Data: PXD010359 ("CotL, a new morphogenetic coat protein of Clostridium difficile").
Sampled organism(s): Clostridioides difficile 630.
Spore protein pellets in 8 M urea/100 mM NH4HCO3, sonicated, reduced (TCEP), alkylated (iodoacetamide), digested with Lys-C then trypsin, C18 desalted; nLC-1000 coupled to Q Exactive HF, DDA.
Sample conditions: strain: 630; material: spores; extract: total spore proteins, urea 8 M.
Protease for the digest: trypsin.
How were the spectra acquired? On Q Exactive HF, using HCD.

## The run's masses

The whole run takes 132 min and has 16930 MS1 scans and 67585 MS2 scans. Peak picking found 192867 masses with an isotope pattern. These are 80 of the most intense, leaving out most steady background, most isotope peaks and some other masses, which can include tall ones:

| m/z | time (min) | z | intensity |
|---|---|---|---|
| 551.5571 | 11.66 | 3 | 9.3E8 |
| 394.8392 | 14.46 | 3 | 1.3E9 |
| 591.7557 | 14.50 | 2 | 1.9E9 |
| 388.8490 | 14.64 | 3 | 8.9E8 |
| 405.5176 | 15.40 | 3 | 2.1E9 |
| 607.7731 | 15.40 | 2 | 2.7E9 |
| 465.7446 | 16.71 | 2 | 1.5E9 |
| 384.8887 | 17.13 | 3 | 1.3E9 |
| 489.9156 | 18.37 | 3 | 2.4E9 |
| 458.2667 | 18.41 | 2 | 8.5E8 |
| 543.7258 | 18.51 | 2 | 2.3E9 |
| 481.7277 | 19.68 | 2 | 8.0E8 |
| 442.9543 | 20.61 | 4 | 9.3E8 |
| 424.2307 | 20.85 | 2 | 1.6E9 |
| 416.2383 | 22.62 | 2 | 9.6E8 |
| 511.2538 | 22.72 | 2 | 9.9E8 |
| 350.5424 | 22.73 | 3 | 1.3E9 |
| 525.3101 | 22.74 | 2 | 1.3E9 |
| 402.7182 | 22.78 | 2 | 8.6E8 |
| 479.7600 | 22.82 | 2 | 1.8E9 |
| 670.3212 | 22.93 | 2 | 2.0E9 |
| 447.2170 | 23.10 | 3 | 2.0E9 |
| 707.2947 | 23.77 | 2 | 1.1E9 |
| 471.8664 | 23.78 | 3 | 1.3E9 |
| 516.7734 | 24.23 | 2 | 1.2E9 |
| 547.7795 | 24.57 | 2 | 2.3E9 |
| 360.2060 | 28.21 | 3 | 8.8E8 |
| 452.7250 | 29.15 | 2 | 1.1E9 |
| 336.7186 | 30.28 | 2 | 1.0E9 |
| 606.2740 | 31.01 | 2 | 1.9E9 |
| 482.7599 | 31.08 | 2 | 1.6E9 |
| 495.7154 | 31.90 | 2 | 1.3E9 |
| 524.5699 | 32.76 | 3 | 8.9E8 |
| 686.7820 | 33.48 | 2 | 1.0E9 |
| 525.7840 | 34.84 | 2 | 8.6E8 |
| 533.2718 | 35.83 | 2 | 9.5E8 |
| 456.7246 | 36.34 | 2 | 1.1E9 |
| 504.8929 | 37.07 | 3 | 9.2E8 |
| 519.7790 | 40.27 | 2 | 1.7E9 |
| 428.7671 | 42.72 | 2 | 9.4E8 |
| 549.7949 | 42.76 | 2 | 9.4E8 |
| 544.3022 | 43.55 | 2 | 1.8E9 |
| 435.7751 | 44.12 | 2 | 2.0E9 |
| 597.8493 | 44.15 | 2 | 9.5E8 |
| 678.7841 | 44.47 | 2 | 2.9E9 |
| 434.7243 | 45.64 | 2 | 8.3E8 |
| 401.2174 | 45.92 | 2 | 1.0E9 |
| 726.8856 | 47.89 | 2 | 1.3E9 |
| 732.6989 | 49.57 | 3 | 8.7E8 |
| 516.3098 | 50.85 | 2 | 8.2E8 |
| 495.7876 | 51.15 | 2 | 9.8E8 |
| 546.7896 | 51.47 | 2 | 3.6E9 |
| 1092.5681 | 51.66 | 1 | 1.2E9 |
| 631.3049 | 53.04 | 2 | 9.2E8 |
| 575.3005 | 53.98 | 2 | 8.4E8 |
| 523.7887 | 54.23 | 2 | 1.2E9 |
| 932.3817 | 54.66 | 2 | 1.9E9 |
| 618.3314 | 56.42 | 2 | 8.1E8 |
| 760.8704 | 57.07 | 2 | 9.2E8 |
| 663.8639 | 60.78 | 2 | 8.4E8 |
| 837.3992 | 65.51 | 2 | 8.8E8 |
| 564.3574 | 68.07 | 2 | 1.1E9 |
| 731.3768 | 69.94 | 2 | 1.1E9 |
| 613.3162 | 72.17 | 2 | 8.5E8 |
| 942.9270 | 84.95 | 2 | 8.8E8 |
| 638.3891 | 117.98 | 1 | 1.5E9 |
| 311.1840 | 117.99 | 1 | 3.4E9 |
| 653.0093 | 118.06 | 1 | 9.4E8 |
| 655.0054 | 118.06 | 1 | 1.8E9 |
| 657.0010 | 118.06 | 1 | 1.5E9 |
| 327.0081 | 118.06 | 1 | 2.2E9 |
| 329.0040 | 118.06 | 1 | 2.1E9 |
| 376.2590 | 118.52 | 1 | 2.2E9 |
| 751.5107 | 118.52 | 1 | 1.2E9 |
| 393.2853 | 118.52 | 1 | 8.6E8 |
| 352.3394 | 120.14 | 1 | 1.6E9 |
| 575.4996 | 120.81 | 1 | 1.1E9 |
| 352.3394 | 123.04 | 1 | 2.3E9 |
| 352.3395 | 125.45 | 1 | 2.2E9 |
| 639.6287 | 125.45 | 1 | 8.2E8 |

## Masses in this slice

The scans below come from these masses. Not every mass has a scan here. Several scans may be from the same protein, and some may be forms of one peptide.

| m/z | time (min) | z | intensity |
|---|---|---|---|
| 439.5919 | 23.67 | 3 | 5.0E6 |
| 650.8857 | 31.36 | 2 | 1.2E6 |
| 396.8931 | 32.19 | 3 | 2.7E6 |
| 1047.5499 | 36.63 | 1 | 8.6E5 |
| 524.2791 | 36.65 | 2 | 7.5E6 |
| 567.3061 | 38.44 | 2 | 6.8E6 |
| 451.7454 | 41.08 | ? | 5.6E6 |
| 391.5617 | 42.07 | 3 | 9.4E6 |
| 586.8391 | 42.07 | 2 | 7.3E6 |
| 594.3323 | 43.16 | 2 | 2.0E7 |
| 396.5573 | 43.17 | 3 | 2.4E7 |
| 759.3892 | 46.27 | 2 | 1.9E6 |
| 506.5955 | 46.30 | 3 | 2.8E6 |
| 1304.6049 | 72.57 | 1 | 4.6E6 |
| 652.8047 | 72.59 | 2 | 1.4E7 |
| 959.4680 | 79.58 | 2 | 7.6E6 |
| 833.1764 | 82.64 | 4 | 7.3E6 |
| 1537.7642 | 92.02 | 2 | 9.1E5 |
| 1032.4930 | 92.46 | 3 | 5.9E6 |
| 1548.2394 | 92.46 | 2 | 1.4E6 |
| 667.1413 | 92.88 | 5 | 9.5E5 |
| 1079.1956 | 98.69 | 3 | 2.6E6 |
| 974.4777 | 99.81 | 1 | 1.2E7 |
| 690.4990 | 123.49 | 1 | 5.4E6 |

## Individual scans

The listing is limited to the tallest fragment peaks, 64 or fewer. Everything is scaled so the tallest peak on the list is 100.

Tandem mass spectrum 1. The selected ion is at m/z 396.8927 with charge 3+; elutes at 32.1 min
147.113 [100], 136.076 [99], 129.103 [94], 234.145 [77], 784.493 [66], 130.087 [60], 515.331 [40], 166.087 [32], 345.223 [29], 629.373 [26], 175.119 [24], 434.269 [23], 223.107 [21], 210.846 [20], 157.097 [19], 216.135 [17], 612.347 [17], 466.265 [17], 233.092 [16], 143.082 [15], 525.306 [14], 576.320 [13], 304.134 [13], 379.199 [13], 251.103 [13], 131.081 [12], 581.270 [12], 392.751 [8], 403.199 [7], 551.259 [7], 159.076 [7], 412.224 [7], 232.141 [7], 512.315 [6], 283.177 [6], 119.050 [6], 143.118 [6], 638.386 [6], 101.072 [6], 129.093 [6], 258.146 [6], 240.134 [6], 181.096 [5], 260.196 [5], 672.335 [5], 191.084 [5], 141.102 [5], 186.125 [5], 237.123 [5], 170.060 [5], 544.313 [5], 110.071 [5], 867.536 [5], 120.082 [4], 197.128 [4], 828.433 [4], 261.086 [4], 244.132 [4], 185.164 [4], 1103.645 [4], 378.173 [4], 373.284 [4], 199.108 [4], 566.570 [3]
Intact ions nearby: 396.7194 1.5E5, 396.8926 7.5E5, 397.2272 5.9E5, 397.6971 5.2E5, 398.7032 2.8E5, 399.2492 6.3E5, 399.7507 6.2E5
Fragment ions: 129.103 y1-H2O; 130.087 y1-NH3; 131.081 a2; 147.113 y1; 159.076 b2; 240.134 b3-H2O; 258.146 b3; 260.196 y2; 304.134 int(GVM(ox)); 373.284 y3; 392.751 y6 2+; 434.269 y7-CH4SO 2+; 466.265 y7 2+; 512.315 y9-CH4SO 2+; 525.306 int(PK(cam)EL); 544.313 y9 2+; 638.386 int(PK(cam)ELI); 784.493 y6; 867.536 y7-CH4SO
Likeliest peptide: TGVM(ox)PK(cam)ELIK [60%] / TGVM(ox)PKE(cam)LIK [15%]
The fragments leave the site open.
Source protein: Acyl-CoA dehydrogenase, short-chain specific (acdB, Q188I5), if the peptide is right

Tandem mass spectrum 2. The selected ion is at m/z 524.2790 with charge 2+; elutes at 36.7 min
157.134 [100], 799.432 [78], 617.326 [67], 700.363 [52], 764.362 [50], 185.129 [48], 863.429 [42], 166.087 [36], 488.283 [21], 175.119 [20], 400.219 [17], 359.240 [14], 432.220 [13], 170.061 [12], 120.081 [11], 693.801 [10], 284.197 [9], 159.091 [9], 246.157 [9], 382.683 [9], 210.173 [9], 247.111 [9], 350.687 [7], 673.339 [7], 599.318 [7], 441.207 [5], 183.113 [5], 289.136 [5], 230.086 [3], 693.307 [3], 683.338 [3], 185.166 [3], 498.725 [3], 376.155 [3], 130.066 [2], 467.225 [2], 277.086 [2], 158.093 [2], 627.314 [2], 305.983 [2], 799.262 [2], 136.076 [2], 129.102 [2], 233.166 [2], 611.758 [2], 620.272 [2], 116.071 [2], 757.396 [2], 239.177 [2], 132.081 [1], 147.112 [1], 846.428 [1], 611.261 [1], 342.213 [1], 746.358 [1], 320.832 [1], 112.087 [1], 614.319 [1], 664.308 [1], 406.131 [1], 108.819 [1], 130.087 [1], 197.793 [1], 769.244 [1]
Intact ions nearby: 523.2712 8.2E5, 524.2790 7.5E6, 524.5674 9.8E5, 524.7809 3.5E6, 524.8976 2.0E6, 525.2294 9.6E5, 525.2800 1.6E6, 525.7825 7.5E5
Fragment ions: 112.087 R-NH3 immonium; 157.134 a2; 158.093 y1-NH3; 175.119 y1; 185.129 b2; 246.157 y2; 247.111 int(VM(ox)); 277.086 int(M(ox)E); 284.197 b3; 342.213 y3-NH3; 350.687 y6-CH4SO 2+; 359.240 y3; 376.155 int(VM(ox)E); 382.683 y6 2+; 400.219 y7-CH4SO 2+; 406.131 int(M(ox)EE); 432.220 y7 2+; 488.283 y4; 599.318 y5-H2O; 617.326 y5; 700.363 y6-CH4SO; 764.362 y6; 799.432 y7-CH4SO; 863.429 y7
Likeliest peptide: AIVM(ox)EEIAR [99%]
Source protein: Acyl-CoA dehydrogenase, short-chain specific (acdB, Q188I5)

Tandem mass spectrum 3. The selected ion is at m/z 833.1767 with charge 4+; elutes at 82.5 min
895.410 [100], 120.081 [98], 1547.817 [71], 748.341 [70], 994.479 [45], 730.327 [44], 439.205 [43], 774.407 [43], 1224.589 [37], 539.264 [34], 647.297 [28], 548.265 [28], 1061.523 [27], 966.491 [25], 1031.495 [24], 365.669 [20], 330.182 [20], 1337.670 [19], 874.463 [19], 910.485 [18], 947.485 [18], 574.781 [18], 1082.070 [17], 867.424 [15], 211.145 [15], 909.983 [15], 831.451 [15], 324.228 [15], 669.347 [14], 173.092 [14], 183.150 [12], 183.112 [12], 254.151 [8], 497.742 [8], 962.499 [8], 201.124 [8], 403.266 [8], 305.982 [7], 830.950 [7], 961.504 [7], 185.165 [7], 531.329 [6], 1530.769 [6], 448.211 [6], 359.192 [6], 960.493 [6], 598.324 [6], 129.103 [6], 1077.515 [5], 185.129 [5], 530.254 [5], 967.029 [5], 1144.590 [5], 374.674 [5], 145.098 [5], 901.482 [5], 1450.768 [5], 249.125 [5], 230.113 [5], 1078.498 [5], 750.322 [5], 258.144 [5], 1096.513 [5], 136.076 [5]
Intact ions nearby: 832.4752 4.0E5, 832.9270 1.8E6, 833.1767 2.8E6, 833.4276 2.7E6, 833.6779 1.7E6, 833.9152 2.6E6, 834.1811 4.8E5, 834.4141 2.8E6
Fragment ions: 120.081 F immonium; 129.103 y1-H2O; 136.076 Y immonium; 145.098 int(TA-CO); 173.092 int(TA); 183.112 int(VT-H2O); 183.150 int(LP-CO); 185.129 int(LA); 201.124 int(VT); 211.145 int(LP); 230.113 int(TAG); 249.125 int(TF); 258.144 y2-NH3; 324.228 int(LPI); 359.192 int(SSLA); 365.669 b7-H2O 2+; 374.674 b7 2+; 403.266 y3; 439.205 b8-H2O 2+; 448.211 b8 2+; 497.742 b9 2+; 531.329 y4; 539.264 b10-H2O 2+; 548.265 b10 2+; 574.781 b11-H2O 2+; 647.297 b6; 669.347 y11 2+; 730.327 b7-H2O; 748.341 b7; 774.407 y13 2+; 830.950 y14 2+; 831.451 y14 2+ iso1; 874.463 y15 2+; 895.410 b8; 901.482 y16-NH3 2+; 909.983 y16 2+; 910.485 y16 2+ iso1; 947.485 y8; 994.479 b9; 1061.523 y9; 1077.515 b10-H2O; 1078.498 b10-NH3; 1082.070 y20 2+; 1224.589 y10; 1337.670 y11; 1450.768 y12; 1530.769 y13-NH3; 1547.817 y13
Likeliest peptide: RC(cam)ASTATFVTAGSSLASLPILYNGTEEQKQK with an M+1 precursor [99%]
Source protein: Acyl-CoA dehydrogenase, short-chain specific (acdB, Q188I5)

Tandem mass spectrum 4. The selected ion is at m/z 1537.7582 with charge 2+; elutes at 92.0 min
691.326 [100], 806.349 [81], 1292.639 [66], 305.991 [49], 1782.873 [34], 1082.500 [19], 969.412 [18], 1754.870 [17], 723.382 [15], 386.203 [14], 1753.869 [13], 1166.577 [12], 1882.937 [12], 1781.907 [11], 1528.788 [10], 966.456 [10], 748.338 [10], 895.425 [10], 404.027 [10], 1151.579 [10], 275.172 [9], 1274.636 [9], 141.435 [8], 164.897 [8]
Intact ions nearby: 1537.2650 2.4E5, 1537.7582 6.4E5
Fragment ions: 275.172 y2; 386.203 y3-H2O; 691.326 y6; 748.338 b7; 806.349 y7; 895.425 b8; 969.412 y8; 1082.500 y9; 1166.577 b11; 1274.636 y11-H2O; 1292.639 y11; 1781.907 b18
Likeliest peptide: RC(cam)ASTATFVTAGSSLASLPILYN(deam)GTEEQK with an M+1 precursor [90%]
Source protein: Acyl-CoA dehydrogenase, short-chain specific (acdB, Q188I5)

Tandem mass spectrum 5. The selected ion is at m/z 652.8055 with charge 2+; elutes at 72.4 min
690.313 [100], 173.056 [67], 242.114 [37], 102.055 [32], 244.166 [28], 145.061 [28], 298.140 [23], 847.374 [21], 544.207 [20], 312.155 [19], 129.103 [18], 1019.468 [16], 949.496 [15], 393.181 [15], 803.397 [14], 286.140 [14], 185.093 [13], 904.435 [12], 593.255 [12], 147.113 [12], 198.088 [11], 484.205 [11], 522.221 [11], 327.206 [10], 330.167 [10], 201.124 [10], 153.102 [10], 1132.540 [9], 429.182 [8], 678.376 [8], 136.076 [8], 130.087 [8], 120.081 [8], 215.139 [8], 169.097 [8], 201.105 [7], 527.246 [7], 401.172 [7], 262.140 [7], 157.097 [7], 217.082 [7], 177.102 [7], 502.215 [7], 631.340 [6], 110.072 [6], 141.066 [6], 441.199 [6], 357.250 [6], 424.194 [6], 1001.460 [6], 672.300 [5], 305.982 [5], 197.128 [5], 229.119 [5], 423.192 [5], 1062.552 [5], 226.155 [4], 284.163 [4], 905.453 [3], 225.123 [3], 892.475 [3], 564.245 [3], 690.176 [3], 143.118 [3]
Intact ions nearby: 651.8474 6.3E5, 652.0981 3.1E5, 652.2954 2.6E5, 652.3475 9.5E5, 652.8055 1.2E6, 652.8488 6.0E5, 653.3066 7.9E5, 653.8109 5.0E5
Fragment ions: 102.055 E immonium; 129.103 y1-H2O; 130.087 y1-NH3; 145.061 a1; 147.113 y1; 169.097 int(PA); 173.056 b1; 197.128 int(TL-H2O); 201.124 int(LD-CO); 215.139 int(TL); 217.082 int(DT); 229.119 int(LD); 262.140 y2; 286.140 b2; 298.140 int(PAE); 312.155 int(LDT-H2O); 330.167 int(LDT); 393.181 y3; 429.182 int(PAEM); 484.205 b4-H2O; 502.215 b4; 522.221 y4; 544.207 int(PAEMD); 593.255 y5; 672.300 y6-H2O; 690.313 y6; 803.397 y7; 1001.460 y9-H2O; 1019.468 y9
Likeliest peptide: (carb)-ELDTLPAEMDK [90%]
Source protein: Acyl-CoA dehydrogenase, short-chain specific (acdB, Q188I5)

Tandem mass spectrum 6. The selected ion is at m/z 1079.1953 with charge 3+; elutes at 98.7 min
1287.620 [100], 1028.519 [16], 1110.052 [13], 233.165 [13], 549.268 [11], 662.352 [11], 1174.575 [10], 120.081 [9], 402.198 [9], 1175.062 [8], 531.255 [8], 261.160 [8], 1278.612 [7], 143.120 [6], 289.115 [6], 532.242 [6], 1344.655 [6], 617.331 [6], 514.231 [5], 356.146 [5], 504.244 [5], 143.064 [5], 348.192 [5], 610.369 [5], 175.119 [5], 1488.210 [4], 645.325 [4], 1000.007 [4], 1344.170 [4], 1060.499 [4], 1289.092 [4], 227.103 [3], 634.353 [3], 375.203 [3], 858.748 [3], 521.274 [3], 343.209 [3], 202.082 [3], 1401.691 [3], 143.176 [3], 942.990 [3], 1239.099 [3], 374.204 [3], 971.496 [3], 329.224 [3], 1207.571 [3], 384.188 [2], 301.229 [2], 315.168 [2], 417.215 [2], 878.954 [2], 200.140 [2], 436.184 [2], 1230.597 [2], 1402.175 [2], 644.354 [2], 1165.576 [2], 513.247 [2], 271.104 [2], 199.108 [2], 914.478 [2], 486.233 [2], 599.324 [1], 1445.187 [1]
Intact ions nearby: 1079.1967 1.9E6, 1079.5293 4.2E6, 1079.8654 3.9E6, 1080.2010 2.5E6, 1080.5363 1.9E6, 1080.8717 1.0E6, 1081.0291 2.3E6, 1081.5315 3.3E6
Fragment ions: 120.081 F immonium; 175.119 y1; 199.108 int(PE-CO); 202.082 int(SN); 227.103 int(PE); 233.165 a2; 261.160 b2; 271.104 int(SSN-H2O); 289.115 int(SSN); 315.168 int(SNI); 348.192 b3; 356.146 int(PEE); 402.198 int(ISSN); 417.215 b4-H2O; 521.274 a5; 531.255 b5-H2O; 532.242 b5-NH3; 549.268 b5; 634.353 a6; 645.325 b6-NH3; 662.352 b6; 878.954 y15 2+; 914.478 y16 2+; 942.990 y17 2+; 971.496 y18 2+; 1000.007 y19 2+; 1028.519 y20 2+; 1110.052 y21 2+; 1165.576 y22-H2O 2+; 1174.575 y22 2+; 1239.099 y23 2+; 1278.612 y24-H2O 2+; 1287.620 y24 2+; 1344.170 y25 2+; 1488.210 y28 2+
Likeliest peptide: FISSNIPEEYGGGGAGYVSYAIVMEEIARR [90%]
Source protein: Acyl-CoA dehydrogenase, short-chain specific (acdB, Q188I5)

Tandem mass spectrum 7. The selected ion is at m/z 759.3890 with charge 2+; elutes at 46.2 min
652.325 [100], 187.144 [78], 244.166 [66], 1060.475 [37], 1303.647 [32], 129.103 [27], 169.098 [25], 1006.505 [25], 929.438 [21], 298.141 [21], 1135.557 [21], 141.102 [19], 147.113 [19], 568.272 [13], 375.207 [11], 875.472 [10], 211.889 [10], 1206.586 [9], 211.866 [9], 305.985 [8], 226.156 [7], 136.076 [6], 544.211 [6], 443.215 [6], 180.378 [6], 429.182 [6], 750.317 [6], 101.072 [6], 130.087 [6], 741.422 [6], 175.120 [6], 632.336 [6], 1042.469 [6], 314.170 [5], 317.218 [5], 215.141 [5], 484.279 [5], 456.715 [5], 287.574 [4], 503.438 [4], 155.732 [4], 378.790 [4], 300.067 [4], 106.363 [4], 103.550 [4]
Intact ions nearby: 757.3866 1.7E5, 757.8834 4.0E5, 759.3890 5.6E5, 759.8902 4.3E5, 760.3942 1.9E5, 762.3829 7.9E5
Fragment ions: 129.103 y1-H2O; 130.087 y1-NH3; 141.102 int(PA-CO); 147.113 y1; 169.098 int(PA); 187.144 a2; 215.141 b2; 226.156 y2-H2O; 244.166 y2; 298.141 int(PAE); 375.207 y3; 429.182 int(PAEM); 544.211 int(PAEMD); 568.272 y10 2+; 632.336 y6; 652.325 y12 2+; 875.472 y8; 1006.505 y9; 1135.557 y10; 1206.586 y11; 1303.647 y12
Likeliest peptide: TLPAEMDKTGVMPK [99%]
Source protein: Acyl-CoA dehydrogenase, short-chain specific (acdB, Q188I5)

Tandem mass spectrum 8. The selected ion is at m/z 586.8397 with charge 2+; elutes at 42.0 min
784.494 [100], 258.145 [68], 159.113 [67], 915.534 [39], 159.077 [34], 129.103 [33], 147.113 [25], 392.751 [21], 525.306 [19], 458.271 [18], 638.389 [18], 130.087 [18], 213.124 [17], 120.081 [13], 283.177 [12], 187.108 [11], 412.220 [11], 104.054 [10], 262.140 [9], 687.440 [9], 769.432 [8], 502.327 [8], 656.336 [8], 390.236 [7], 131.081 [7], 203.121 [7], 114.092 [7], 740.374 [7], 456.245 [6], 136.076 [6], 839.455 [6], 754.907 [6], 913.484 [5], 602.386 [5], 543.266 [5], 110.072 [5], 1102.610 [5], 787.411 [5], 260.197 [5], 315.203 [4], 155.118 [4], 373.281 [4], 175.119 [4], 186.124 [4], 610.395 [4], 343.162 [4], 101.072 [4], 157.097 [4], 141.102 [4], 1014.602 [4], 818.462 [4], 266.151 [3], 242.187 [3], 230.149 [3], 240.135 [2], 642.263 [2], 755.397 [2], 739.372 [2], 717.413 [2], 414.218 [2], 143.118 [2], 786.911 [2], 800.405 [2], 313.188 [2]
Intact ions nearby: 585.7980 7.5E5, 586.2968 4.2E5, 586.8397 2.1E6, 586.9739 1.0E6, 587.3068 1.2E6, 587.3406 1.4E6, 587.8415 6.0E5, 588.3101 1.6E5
Fragment ions: 104.054 M immonium; 129.103 y1-H2O; 130.087 y1-NH3; 131.081 a2; 147.113 y1; 157.097 int(GV); 159.077 b2; 230.149 a3; 240.135 b3-H2O; 242.187 y2-H2O; 258.145 b3; 260.197 y2; 283.177 int(PK(cam)); 373.281 y3; 392.751 y6 2+; 412.220 int(PK(cam)E); 414.218 int(MPK(cam)); 458.271 y7 2+; 502.327 y4; 525.306 int(PK(cam)EL); 638.389 int(PK(cam)ELI); 687.440 y5; 784.494 y6; 800.405 b7; 913.484 b8; 915.534 y7; 1014.602 y8
Likeliest peptide: TGVMPK(cam)ELIK [75%]
Source protein: Acyl-CoA dehydrogenase, short-chain specific (acdB, Q188I5), if the peptide is right

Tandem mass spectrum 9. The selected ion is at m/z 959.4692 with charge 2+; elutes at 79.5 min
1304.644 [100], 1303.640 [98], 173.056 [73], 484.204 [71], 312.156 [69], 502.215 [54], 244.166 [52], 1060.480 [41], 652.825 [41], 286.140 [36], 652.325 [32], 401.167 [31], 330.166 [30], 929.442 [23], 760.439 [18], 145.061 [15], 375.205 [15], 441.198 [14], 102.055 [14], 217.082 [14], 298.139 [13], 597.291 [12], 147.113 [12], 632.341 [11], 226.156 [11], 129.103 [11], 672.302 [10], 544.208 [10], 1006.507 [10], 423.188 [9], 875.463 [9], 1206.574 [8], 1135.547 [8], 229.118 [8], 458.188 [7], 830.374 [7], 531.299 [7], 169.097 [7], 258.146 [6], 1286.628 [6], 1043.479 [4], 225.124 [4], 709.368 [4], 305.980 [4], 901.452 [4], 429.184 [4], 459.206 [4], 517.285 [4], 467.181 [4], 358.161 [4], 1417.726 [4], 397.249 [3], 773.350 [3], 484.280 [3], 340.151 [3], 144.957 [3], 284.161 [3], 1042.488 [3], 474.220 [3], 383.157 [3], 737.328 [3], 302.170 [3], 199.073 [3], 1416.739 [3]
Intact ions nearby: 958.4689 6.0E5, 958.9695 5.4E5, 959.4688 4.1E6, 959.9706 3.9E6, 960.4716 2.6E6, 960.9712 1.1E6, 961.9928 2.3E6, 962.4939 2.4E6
Relative to scan 5, the neutral mass is about 613.33 Da heavier. Shared peaks include scan 5's b1, b2, b4 and y1. Shifted by that mass: scan 5's y2 to 875.463 (y8 here), y3 to 1006.507 (y9 here), y4 to 1135.547 (y10 here), y6 to 1303.640 (y12 here).
Fragment ions: 102.055 E immonium; 129.103 y1-H2O; 145.061 a1; 147.113 y1; 169.097 int(PA); 173.056 b1; 199.073 int(DT-H2O); 217.082 int(DT); 226.156 y2-H2O; 229.118 int(LD); 244.166 y2; 258.146 a2; 286.140 b2; 298.139 int(PAE); 312.156 int(LDT-H2O); 330.166 int(LDT); 375.205 y3; 383.157 b3-H2O; 401.167 b3; 429.184 int(PAEM); 474.220 a4; 484.204 b4-H2O; 502.215 b4; 531.299 y5; 544.208 int(PAEMD); 597.291 b5-H2O; 632.341 y6; 652.325 y12 2+; 652.825 y12 2+ iso1; 672.302 int(PAEMDK); 760.439 y7; 875.463 y8; 1006.507 y9; 1043.479 b9; 1135.547 y10; 1303.640 y12; 1304.644 y12 iso1
Likeliest peptide: (carb)-ELDTLPAEMDKTGVMPK [90%]
Source protein: Acyl-CoA dehydrogenase, short-chain specific (acdB, Q188I5)

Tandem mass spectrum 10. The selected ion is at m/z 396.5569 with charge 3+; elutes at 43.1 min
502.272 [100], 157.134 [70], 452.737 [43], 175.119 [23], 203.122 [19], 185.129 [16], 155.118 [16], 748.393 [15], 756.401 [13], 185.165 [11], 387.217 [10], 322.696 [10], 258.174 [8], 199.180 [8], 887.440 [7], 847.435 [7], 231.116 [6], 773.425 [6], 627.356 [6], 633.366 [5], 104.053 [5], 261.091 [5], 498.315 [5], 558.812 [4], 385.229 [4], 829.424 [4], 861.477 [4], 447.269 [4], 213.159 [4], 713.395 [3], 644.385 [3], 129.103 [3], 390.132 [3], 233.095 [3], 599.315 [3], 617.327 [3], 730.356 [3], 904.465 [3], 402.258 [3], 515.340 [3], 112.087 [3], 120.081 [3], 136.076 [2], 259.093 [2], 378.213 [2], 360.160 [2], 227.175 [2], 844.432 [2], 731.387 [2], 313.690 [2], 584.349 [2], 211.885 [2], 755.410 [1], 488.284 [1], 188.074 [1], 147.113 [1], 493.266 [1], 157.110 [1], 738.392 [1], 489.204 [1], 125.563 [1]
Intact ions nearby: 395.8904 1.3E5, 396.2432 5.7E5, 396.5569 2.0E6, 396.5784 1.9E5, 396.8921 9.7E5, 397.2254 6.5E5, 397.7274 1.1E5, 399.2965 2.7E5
Against scan 2, this peptide measures about 140.11 Da heavier. Recurring here: that scan's b2 and y1. Moved by the same mass, divided by the ion's charge: that scan's y6 to 904.465 (y7 here), y6 2+ to 452.737 (y7 2+ here), y7 2+ to 502.272 (y8 2+ here).
Fragment ions: 104.053 M immonium; 112.087 R-NH3 immonium; 157.110 y1-H2O; 157.134 a2; 175.119 y1; 185.129 b2; 185.165 int(IV-CO); 203.122 int(VM-CO); 213.159 int(IV); 231.116 int(VM); 233.095 int(ME-CO); 258.174 y4 2+; 259.093 int(EE); 261.091 int(ME); 313.690 y5-H2O 2+; 322.696 y5 2+; 360.160 int(VME); 378.213 y6-H2O 2+; 385.229 y3-NH3; 387.217 y6 2+; 390.132 int(MEE); 402.258 y3; 452.737 y7 2+; 489.204 int(VMEE); 493.266 y8-H2O 2+; 498.315 y4-NH3; 502.272 y8 2+; 515.340 y4; 558.812 y9 2+; 627.356 y5-NH3; 644.385 y5; 755.410 y6-H2O; 756.401 y6-NH3; 773.425 y6; 887.440 y7-NH3; 904.465 y7
Likeliest peptide: AIVMEEIARR [99%]
Source protein: Acyl-CoA dehydrogenase, short-chain specific (acdB, Q188I5)

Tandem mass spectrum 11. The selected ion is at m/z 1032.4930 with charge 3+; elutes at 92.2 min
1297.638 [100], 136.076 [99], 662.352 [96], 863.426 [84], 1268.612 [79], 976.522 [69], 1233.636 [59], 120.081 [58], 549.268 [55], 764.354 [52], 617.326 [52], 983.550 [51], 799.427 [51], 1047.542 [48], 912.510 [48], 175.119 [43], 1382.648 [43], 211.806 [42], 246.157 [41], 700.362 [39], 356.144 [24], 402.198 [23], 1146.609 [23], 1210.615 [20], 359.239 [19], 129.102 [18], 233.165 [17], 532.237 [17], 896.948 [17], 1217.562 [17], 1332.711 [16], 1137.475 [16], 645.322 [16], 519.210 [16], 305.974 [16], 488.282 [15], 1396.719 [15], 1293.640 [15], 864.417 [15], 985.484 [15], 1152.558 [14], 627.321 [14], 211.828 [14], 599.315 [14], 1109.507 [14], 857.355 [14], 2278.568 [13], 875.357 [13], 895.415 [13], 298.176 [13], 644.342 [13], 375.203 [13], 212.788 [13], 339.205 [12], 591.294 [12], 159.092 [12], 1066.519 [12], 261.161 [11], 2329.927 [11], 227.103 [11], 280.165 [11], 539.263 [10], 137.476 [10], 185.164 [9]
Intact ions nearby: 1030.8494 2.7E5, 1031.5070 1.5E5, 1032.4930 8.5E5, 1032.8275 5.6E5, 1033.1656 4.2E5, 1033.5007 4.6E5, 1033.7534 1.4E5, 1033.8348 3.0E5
Compared with scan 2, the neutral mass is about 2047.91 Da heavier. The peaks in common include that scan's y1, y2, y3, y4, y5, y6 and y7.
Fragment ions: 120.081 F immonium; 136.076 Y immonium; 175.119 y1; 227.103 int(PE); 233.165 a2; 246.157 y2; 261.161 b2; 356.144 int(PEE); 359.239 y3; 402.198 int(ISSN); 488.282 y4; 519.210 int(PEEY); 532.237 b5-NH3; 549.268 b5; 599.315 y5-H2O; 617.326 y5; 644.342 b6-H2O; 645.322 b6-NH3; 662.352 b6; 700.362 y6-CH4SO; 764.354 y6; 799.427 y7-CH4SO; 863.426 y7; 864.417 y16-NH3 2+; 912.510 y8-CH4SO; 976.522 y8; 983.550 y9-CH4SO; 1047.542 y9; 1146.609 y10-CH4SO; 1210.615 y10; 1217.562 y23 2+; 1297.638 y11; 1332.711 y12-CH4SO; 1396.719 y12
Likeliest peptide: FISSNIPEEYGGGGAGYVSYAIVM(ox)EEIAR [99%]
Source protein: Acyl-CoA dehydrogenase, short-chain specific (acdB, Q188I5)

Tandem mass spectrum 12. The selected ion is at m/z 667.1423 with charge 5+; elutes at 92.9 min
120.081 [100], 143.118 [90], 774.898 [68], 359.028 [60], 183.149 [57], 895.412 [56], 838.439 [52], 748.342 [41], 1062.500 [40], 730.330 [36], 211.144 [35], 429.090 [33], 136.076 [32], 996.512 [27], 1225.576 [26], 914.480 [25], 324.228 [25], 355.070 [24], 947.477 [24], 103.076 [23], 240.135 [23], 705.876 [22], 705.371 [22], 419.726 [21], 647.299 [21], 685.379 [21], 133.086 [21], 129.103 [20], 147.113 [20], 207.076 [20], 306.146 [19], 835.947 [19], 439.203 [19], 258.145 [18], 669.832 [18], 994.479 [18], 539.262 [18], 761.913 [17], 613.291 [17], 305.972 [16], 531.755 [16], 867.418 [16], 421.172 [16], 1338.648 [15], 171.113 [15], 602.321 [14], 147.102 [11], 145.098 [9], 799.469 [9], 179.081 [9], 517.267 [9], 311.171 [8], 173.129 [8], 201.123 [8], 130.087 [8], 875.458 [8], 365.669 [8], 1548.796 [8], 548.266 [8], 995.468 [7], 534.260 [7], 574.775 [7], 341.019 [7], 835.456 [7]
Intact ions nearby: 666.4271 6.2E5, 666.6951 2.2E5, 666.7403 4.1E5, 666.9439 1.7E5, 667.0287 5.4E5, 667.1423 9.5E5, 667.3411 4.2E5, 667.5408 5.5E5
Fragment ions: 120.081 F immonium; 129.103 y1-H2O; 130.087 y1-NH3; 136.076 Y immonium; 147.113 y1; 173.129 int(VT-CO); 183.149 int(LP-CO); 201.123 int(VT); 211.144 int(LP); 258.145 y2-NH3; 324.228 int(LPI); 365.669 b7-H2O 2+; 439.203 b8-H2O 2+; 531.755 y9 2+; 539.262 b10-H2O 2+; 548.266 b10 2+; 574.775 b11-H2O 2+; 602.321 int(PILYN(deam)); 613.291 y10 2+; 647.299 b6; 669.832 y11 2+; 730.330 b7-H2O; 748.342 b7; 774.898 y13 2+; 867.418 a8; 895.412 b8; 947.477 y8; 994.479 b9; 996.512 b20 2+; 1062.500 y9; 1225.576 y10; 1338.648 y11; 1548.796 y13
Likeliest peptide: RC(cam)ASTATFVTAGSSLASLPILYN(deam)GTEEQKQK with an M+2 precursor [90%]
Source protein: Acyl-CoA dehydrogenase, short-chain specific (acdB, Q188I5)

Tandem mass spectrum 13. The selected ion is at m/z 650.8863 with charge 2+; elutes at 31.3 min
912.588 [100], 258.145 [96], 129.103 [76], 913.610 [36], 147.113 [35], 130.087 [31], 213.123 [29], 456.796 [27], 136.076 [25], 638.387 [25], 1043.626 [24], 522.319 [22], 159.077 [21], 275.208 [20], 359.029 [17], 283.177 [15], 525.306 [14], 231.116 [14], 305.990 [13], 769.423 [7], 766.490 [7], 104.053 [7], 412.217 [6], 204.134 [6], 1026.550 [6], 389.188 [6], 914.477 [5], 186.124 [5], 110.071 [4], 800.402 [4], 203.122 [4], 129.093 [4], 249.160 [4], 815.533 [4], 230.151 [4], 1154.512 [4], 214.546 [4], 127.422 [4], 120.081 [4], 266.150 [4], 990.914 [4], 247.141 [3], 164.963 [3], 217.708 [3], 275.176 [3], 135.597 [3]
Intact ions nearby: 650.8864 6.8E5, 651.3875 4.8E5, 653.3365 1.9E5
Fragment ions: 104.053 M immonium; 129.103 y1-H2O; 130.087 y1-NH3; 147.113 y1; 159.077 b2; 203.122 int(VM-CO); 230.151 a3; 231.116 int(VM); 258.145 b3; 275.208 y2; 283.177 int(PK(cam)); 389.188 b4; 412.217 int(PK(cam)E); 456.796 y7 2+; 522.319 y8 2+; 525.306 int(PK(cam)EL); 638.387 int(PK(cam)ELI); 800.402 b7; 815.533 y6; 912.588 y7; 1026.550 b9; 1043.626 y8
Likeliest peptide: TGVMPK(cam)ELIKK [60%] / TGVMPKE(cam)LIKK [15%]
The fragments leave the site open.
Source protein: Acyl-CoA dehydrogenase, short-chain specific (acdB, Q188I5), if the peptide is right

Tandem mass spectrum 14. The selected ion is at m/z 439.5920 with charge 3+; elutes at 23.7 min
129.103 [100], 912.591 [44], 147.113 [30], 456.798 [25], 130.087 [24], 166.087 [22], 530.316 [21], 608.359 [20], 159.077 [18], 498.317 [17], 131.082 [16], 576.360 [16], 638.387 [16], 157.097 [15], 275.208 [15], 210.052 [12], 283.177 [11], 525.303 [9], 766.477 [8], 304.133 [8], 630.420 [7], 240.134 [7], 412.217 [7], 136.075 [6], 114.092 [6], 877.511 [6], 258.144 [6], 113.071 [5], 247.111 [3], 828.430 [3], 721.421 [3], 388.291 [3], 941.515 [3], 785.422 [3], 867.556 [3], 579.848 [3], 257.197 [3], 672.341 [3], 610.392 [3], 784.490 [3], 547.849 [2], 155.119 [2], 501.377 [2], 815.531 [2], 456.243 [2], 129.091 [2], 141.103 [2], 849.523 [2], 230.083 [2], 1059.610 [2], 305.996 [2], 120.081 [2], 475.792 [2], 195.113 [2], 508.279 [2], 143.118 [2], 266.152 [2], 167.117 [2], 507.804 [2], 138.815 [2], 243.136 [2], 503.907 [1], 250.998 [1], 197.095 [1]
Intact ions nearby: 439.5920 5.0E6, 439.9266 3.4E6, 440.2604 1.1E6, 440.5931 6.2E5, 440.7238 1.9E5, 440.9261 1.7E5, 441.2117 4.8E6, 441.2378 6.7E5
Fragment ions: 129.103 y1-H2O; 130.087 y1-NH3; 131.082 a2; 147.113 y1; 157.097 int(GV); 159.077 b2; 240.134 b3-H2O; 243.136 int(EL); 247.111 int(VM(ox)); 257.197 y2-H2O; 258.144 b3; 275.208 y2; 283.177 int(PK(cam)); 304.133 int(GVM(ox)); 388.291 y3; 412.217 int(PK(cam)E); 456.243 b8-H2O 2+; 456.798 y7 2+; 498.317 y8-CH4SO 2+; 501.377 y4; 525.303 int(PK(cam)EL); 530.316 y8 2+; 547.849 y9-CH4SO 2+; 576.360 y10-CH4SO 2+; 579.848 y9 2+; 608.359 y10 2+; 630.420 y5; 638.387 int(PK(cam)ELI); 766.477 int(PK(cam)ELIK); 815.531 y6; 912.591 y7; 1059.610 y8
Likeliest peptide: TGVM(ox)PK(cam)ELIKK [90%]
Source protein: Acyl-CoA dehydrogenase, short-chain specific (acdB, Q188I5)

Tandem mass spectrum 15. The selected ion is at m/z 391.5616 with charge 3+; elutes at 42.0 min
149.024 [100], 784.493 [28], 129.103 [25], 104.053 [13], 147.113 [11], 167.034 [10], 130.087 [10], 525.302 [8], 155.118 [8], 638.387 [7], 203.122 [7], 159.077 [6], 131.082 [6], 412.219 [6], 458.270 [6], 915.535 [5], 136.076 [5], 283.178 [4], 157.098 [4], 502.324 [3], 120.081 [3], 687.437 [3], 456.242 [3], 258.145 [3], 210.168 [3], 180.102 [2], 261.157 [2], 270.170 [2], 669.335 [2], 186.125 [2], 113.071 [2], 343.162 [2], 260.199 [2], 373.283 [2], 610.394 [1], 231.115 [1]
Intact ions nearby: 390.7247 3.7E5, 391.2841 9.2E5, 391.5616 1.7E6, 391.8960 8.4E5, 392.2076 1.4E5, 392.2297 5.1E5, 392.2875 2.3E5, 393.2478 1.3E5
Relative to scan 14, the neutral mass is about 144.09 Da lighter. The peaks in common include that scan's b2, b3 and y1. Shifted by that mass, divided by the ion's charge: scan 14's y8 to 915.535 (y7 here), y8 2+ to 458.270 (y7 2+ here).
Fragment ions: 104.053 M immonium; 129.103 y1-H2O; 130.087 y1-NH3; 131.082 a2; 147.113 y1; 159.077 b2; 258.145 b3; 260.199 y2; 373.283 y3; 412.219 int(PK(cam)E); 458.270 y7 2+; 502.324 y4; 525.302 int(PK(cam)EL); 638.387 int(PK(cam)ELI); 687.437 y5; 784.493 y6; 915.535 y7
Likeliest peptide: TGVMPK(cam)ELIK [75%]
Source protein: Acyl-CoA dehydrogenase, short-chain specific (acdB, Q188I5), if the peptide is right

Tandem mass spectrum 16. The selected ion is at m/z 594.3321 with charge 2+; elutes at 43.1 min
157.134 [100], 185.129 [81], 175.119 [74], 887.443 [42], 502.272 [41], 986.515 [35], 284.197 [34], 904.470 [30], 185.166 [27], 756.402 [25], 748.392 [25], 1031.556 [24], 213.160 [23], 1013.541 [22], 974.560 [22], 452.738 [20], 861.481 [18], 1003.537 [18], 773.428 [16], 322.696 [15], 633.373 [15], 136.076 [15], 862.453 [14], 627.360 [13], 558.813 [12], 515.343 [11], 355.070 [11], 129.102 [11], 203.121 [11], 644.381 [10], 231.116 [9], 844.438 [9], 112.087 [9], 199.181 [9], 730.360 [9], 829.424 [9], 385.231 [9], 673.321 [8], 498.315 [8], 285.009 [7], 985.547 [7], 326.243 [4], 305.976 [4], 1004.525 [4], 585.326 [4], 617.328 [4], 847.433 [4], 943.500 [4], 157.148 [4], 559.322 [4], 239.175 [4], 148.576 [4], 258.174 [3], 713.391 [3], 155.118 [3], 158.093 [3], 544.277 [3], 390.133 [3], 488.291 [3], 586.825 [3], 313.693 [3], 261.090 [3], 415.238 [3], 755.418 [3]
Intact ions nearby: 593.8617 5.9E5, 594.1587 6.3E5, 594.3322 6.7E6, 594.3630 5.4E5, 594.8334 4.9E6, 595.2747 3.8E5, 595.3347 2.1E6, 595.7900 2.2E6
Same neutral mass as scan 10, in a different charge state and at about the same time. Shared peaks include scan 10's y4, y5, y5 2+, y6, y7, y7 2+, y8 2+ and y9 2+.
Fragment ions: 112.087 R-NH3 immonium; 157.134 a2; 158.093 y1-NH3; 175.119 y1; 185.129 b2; 185.166 int(IV-CO); 203.121 int(VM-CO); 213.160 int(IV); 231.116 int(VM); 261.090 int(ME); 284.197 b3; 313.693 y5-H2O 2+; 322.696 y5 2+; 385.231 y3-NH3; 390.133 int(MEE); 415.238 b4; 452.738 y7 2+; 498.315 y4-NH3; 502.272 y8 2+; 515.343 y4; 544.277 b5; 558.813 y9 2+; 585.326 precursor-H2O 2+; 627.360 y5-NH3; 644.381 y5; 673.321 b6; 755.418 y6-H2O; 756.402 y6-NH3; 773.428 y6; 887.443 y7-NH3; 904.470 y7; 985.547 a9; 986.515 y8-NH3; 1003.537 y8; 1013.541 b9
Likeliest peptide: AIVMEEIARR [99%]
Source protein: Acyl-CoA dehydrogenase, short-chain specific (acdB, Q188I5)

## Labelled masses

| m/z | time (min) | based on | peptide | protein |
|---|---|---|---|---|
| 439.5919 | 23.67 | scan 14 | TGVM(ox)PK(cam)ELIKK | acdB |
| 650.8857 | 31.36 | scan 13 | TGVMPK(cam)ELIKK (uncertain) | acdB, if the peptide is right |
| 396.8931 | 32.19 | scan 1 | TGVM(ox)PK(cam)ELIK (uncertain) | acdB, if the peptide is right |
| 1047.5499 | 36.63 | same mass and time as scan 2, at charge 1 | AIVM(ox)EEIAR | acdB |
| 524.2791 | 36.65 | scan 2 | AIVM(ox)EEIAR | acdB |
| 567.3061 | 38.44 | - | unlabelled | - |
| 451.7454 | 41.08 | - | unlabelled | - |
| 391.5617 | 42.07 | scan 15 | TGVMPK(cam)ELIK (uncertain) | acdB, if the peptide is right |
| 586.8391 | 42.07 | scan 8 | TGVMPK(cam)ELIK (uncertain) | acdB, if the peptide is right |
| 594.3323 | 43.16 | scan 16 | AIVMEEIARR | acdB |
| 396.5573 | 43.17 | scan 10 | AIVMEEIARR | acdB |
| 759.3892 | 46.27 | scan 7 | TLPAEMDKTGVMPK | acdB |
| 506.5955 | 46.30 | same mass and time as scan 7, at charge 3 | TLPAEMDKTGVMPK | acdB |
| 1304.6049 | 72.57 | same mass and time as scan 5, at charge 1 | (carb)-ELDTLPAEMDK | acdB |
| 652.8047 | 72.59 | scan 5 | (carb)-ELDTLPAEMDK | acdB |
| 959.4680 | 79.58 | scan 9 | (carb)-ELDTLPAEMDKTGVMPK | acdB |
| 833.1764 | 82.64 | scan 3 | RC(cam)ASTATFVTAGSSLASLPILYNGTEEQKQK with an M+1 precursor | acdB |
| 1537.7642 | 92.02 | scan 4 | RC(cam)ASTATFVTAGSSLASLPILYN(deam)GTEEQK with an M+1 precursor | acdB |
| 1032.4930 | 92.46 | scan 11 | FISSNIPEEYGGGGAGYVSYAIVM(ox)EEIAR | acdB |
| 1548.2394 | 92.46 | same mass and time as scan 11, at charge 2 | FISSNIPEEYGGGGAGYVSYAIVM(ox)EEIAR | acdB |
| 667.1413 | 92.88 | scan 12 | RC(cam)ASTATFVTAGSSLASLPILYN(deam)GTEEQKQK with an M+2 precursor | acdB |
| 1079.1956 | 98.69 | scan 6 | FISSNIPEEYGGGGAGYVSYAIVMEEIARR | acdB |
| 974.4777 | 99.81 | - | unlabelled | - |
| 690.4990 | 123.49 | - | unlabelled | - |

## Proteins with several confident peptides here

- Scans 2, 3, 4, 5, 6, 7, 9, 10, 11, 12, 14 and 16: 10 peptides of Acyl-CoA dehydrogenase, short-chain specific (acdB, Q188I5). These scans cover residues 21-42 and 48-107 of its 377 residues. Scans 1, 8, 13 and 15 may belong here too.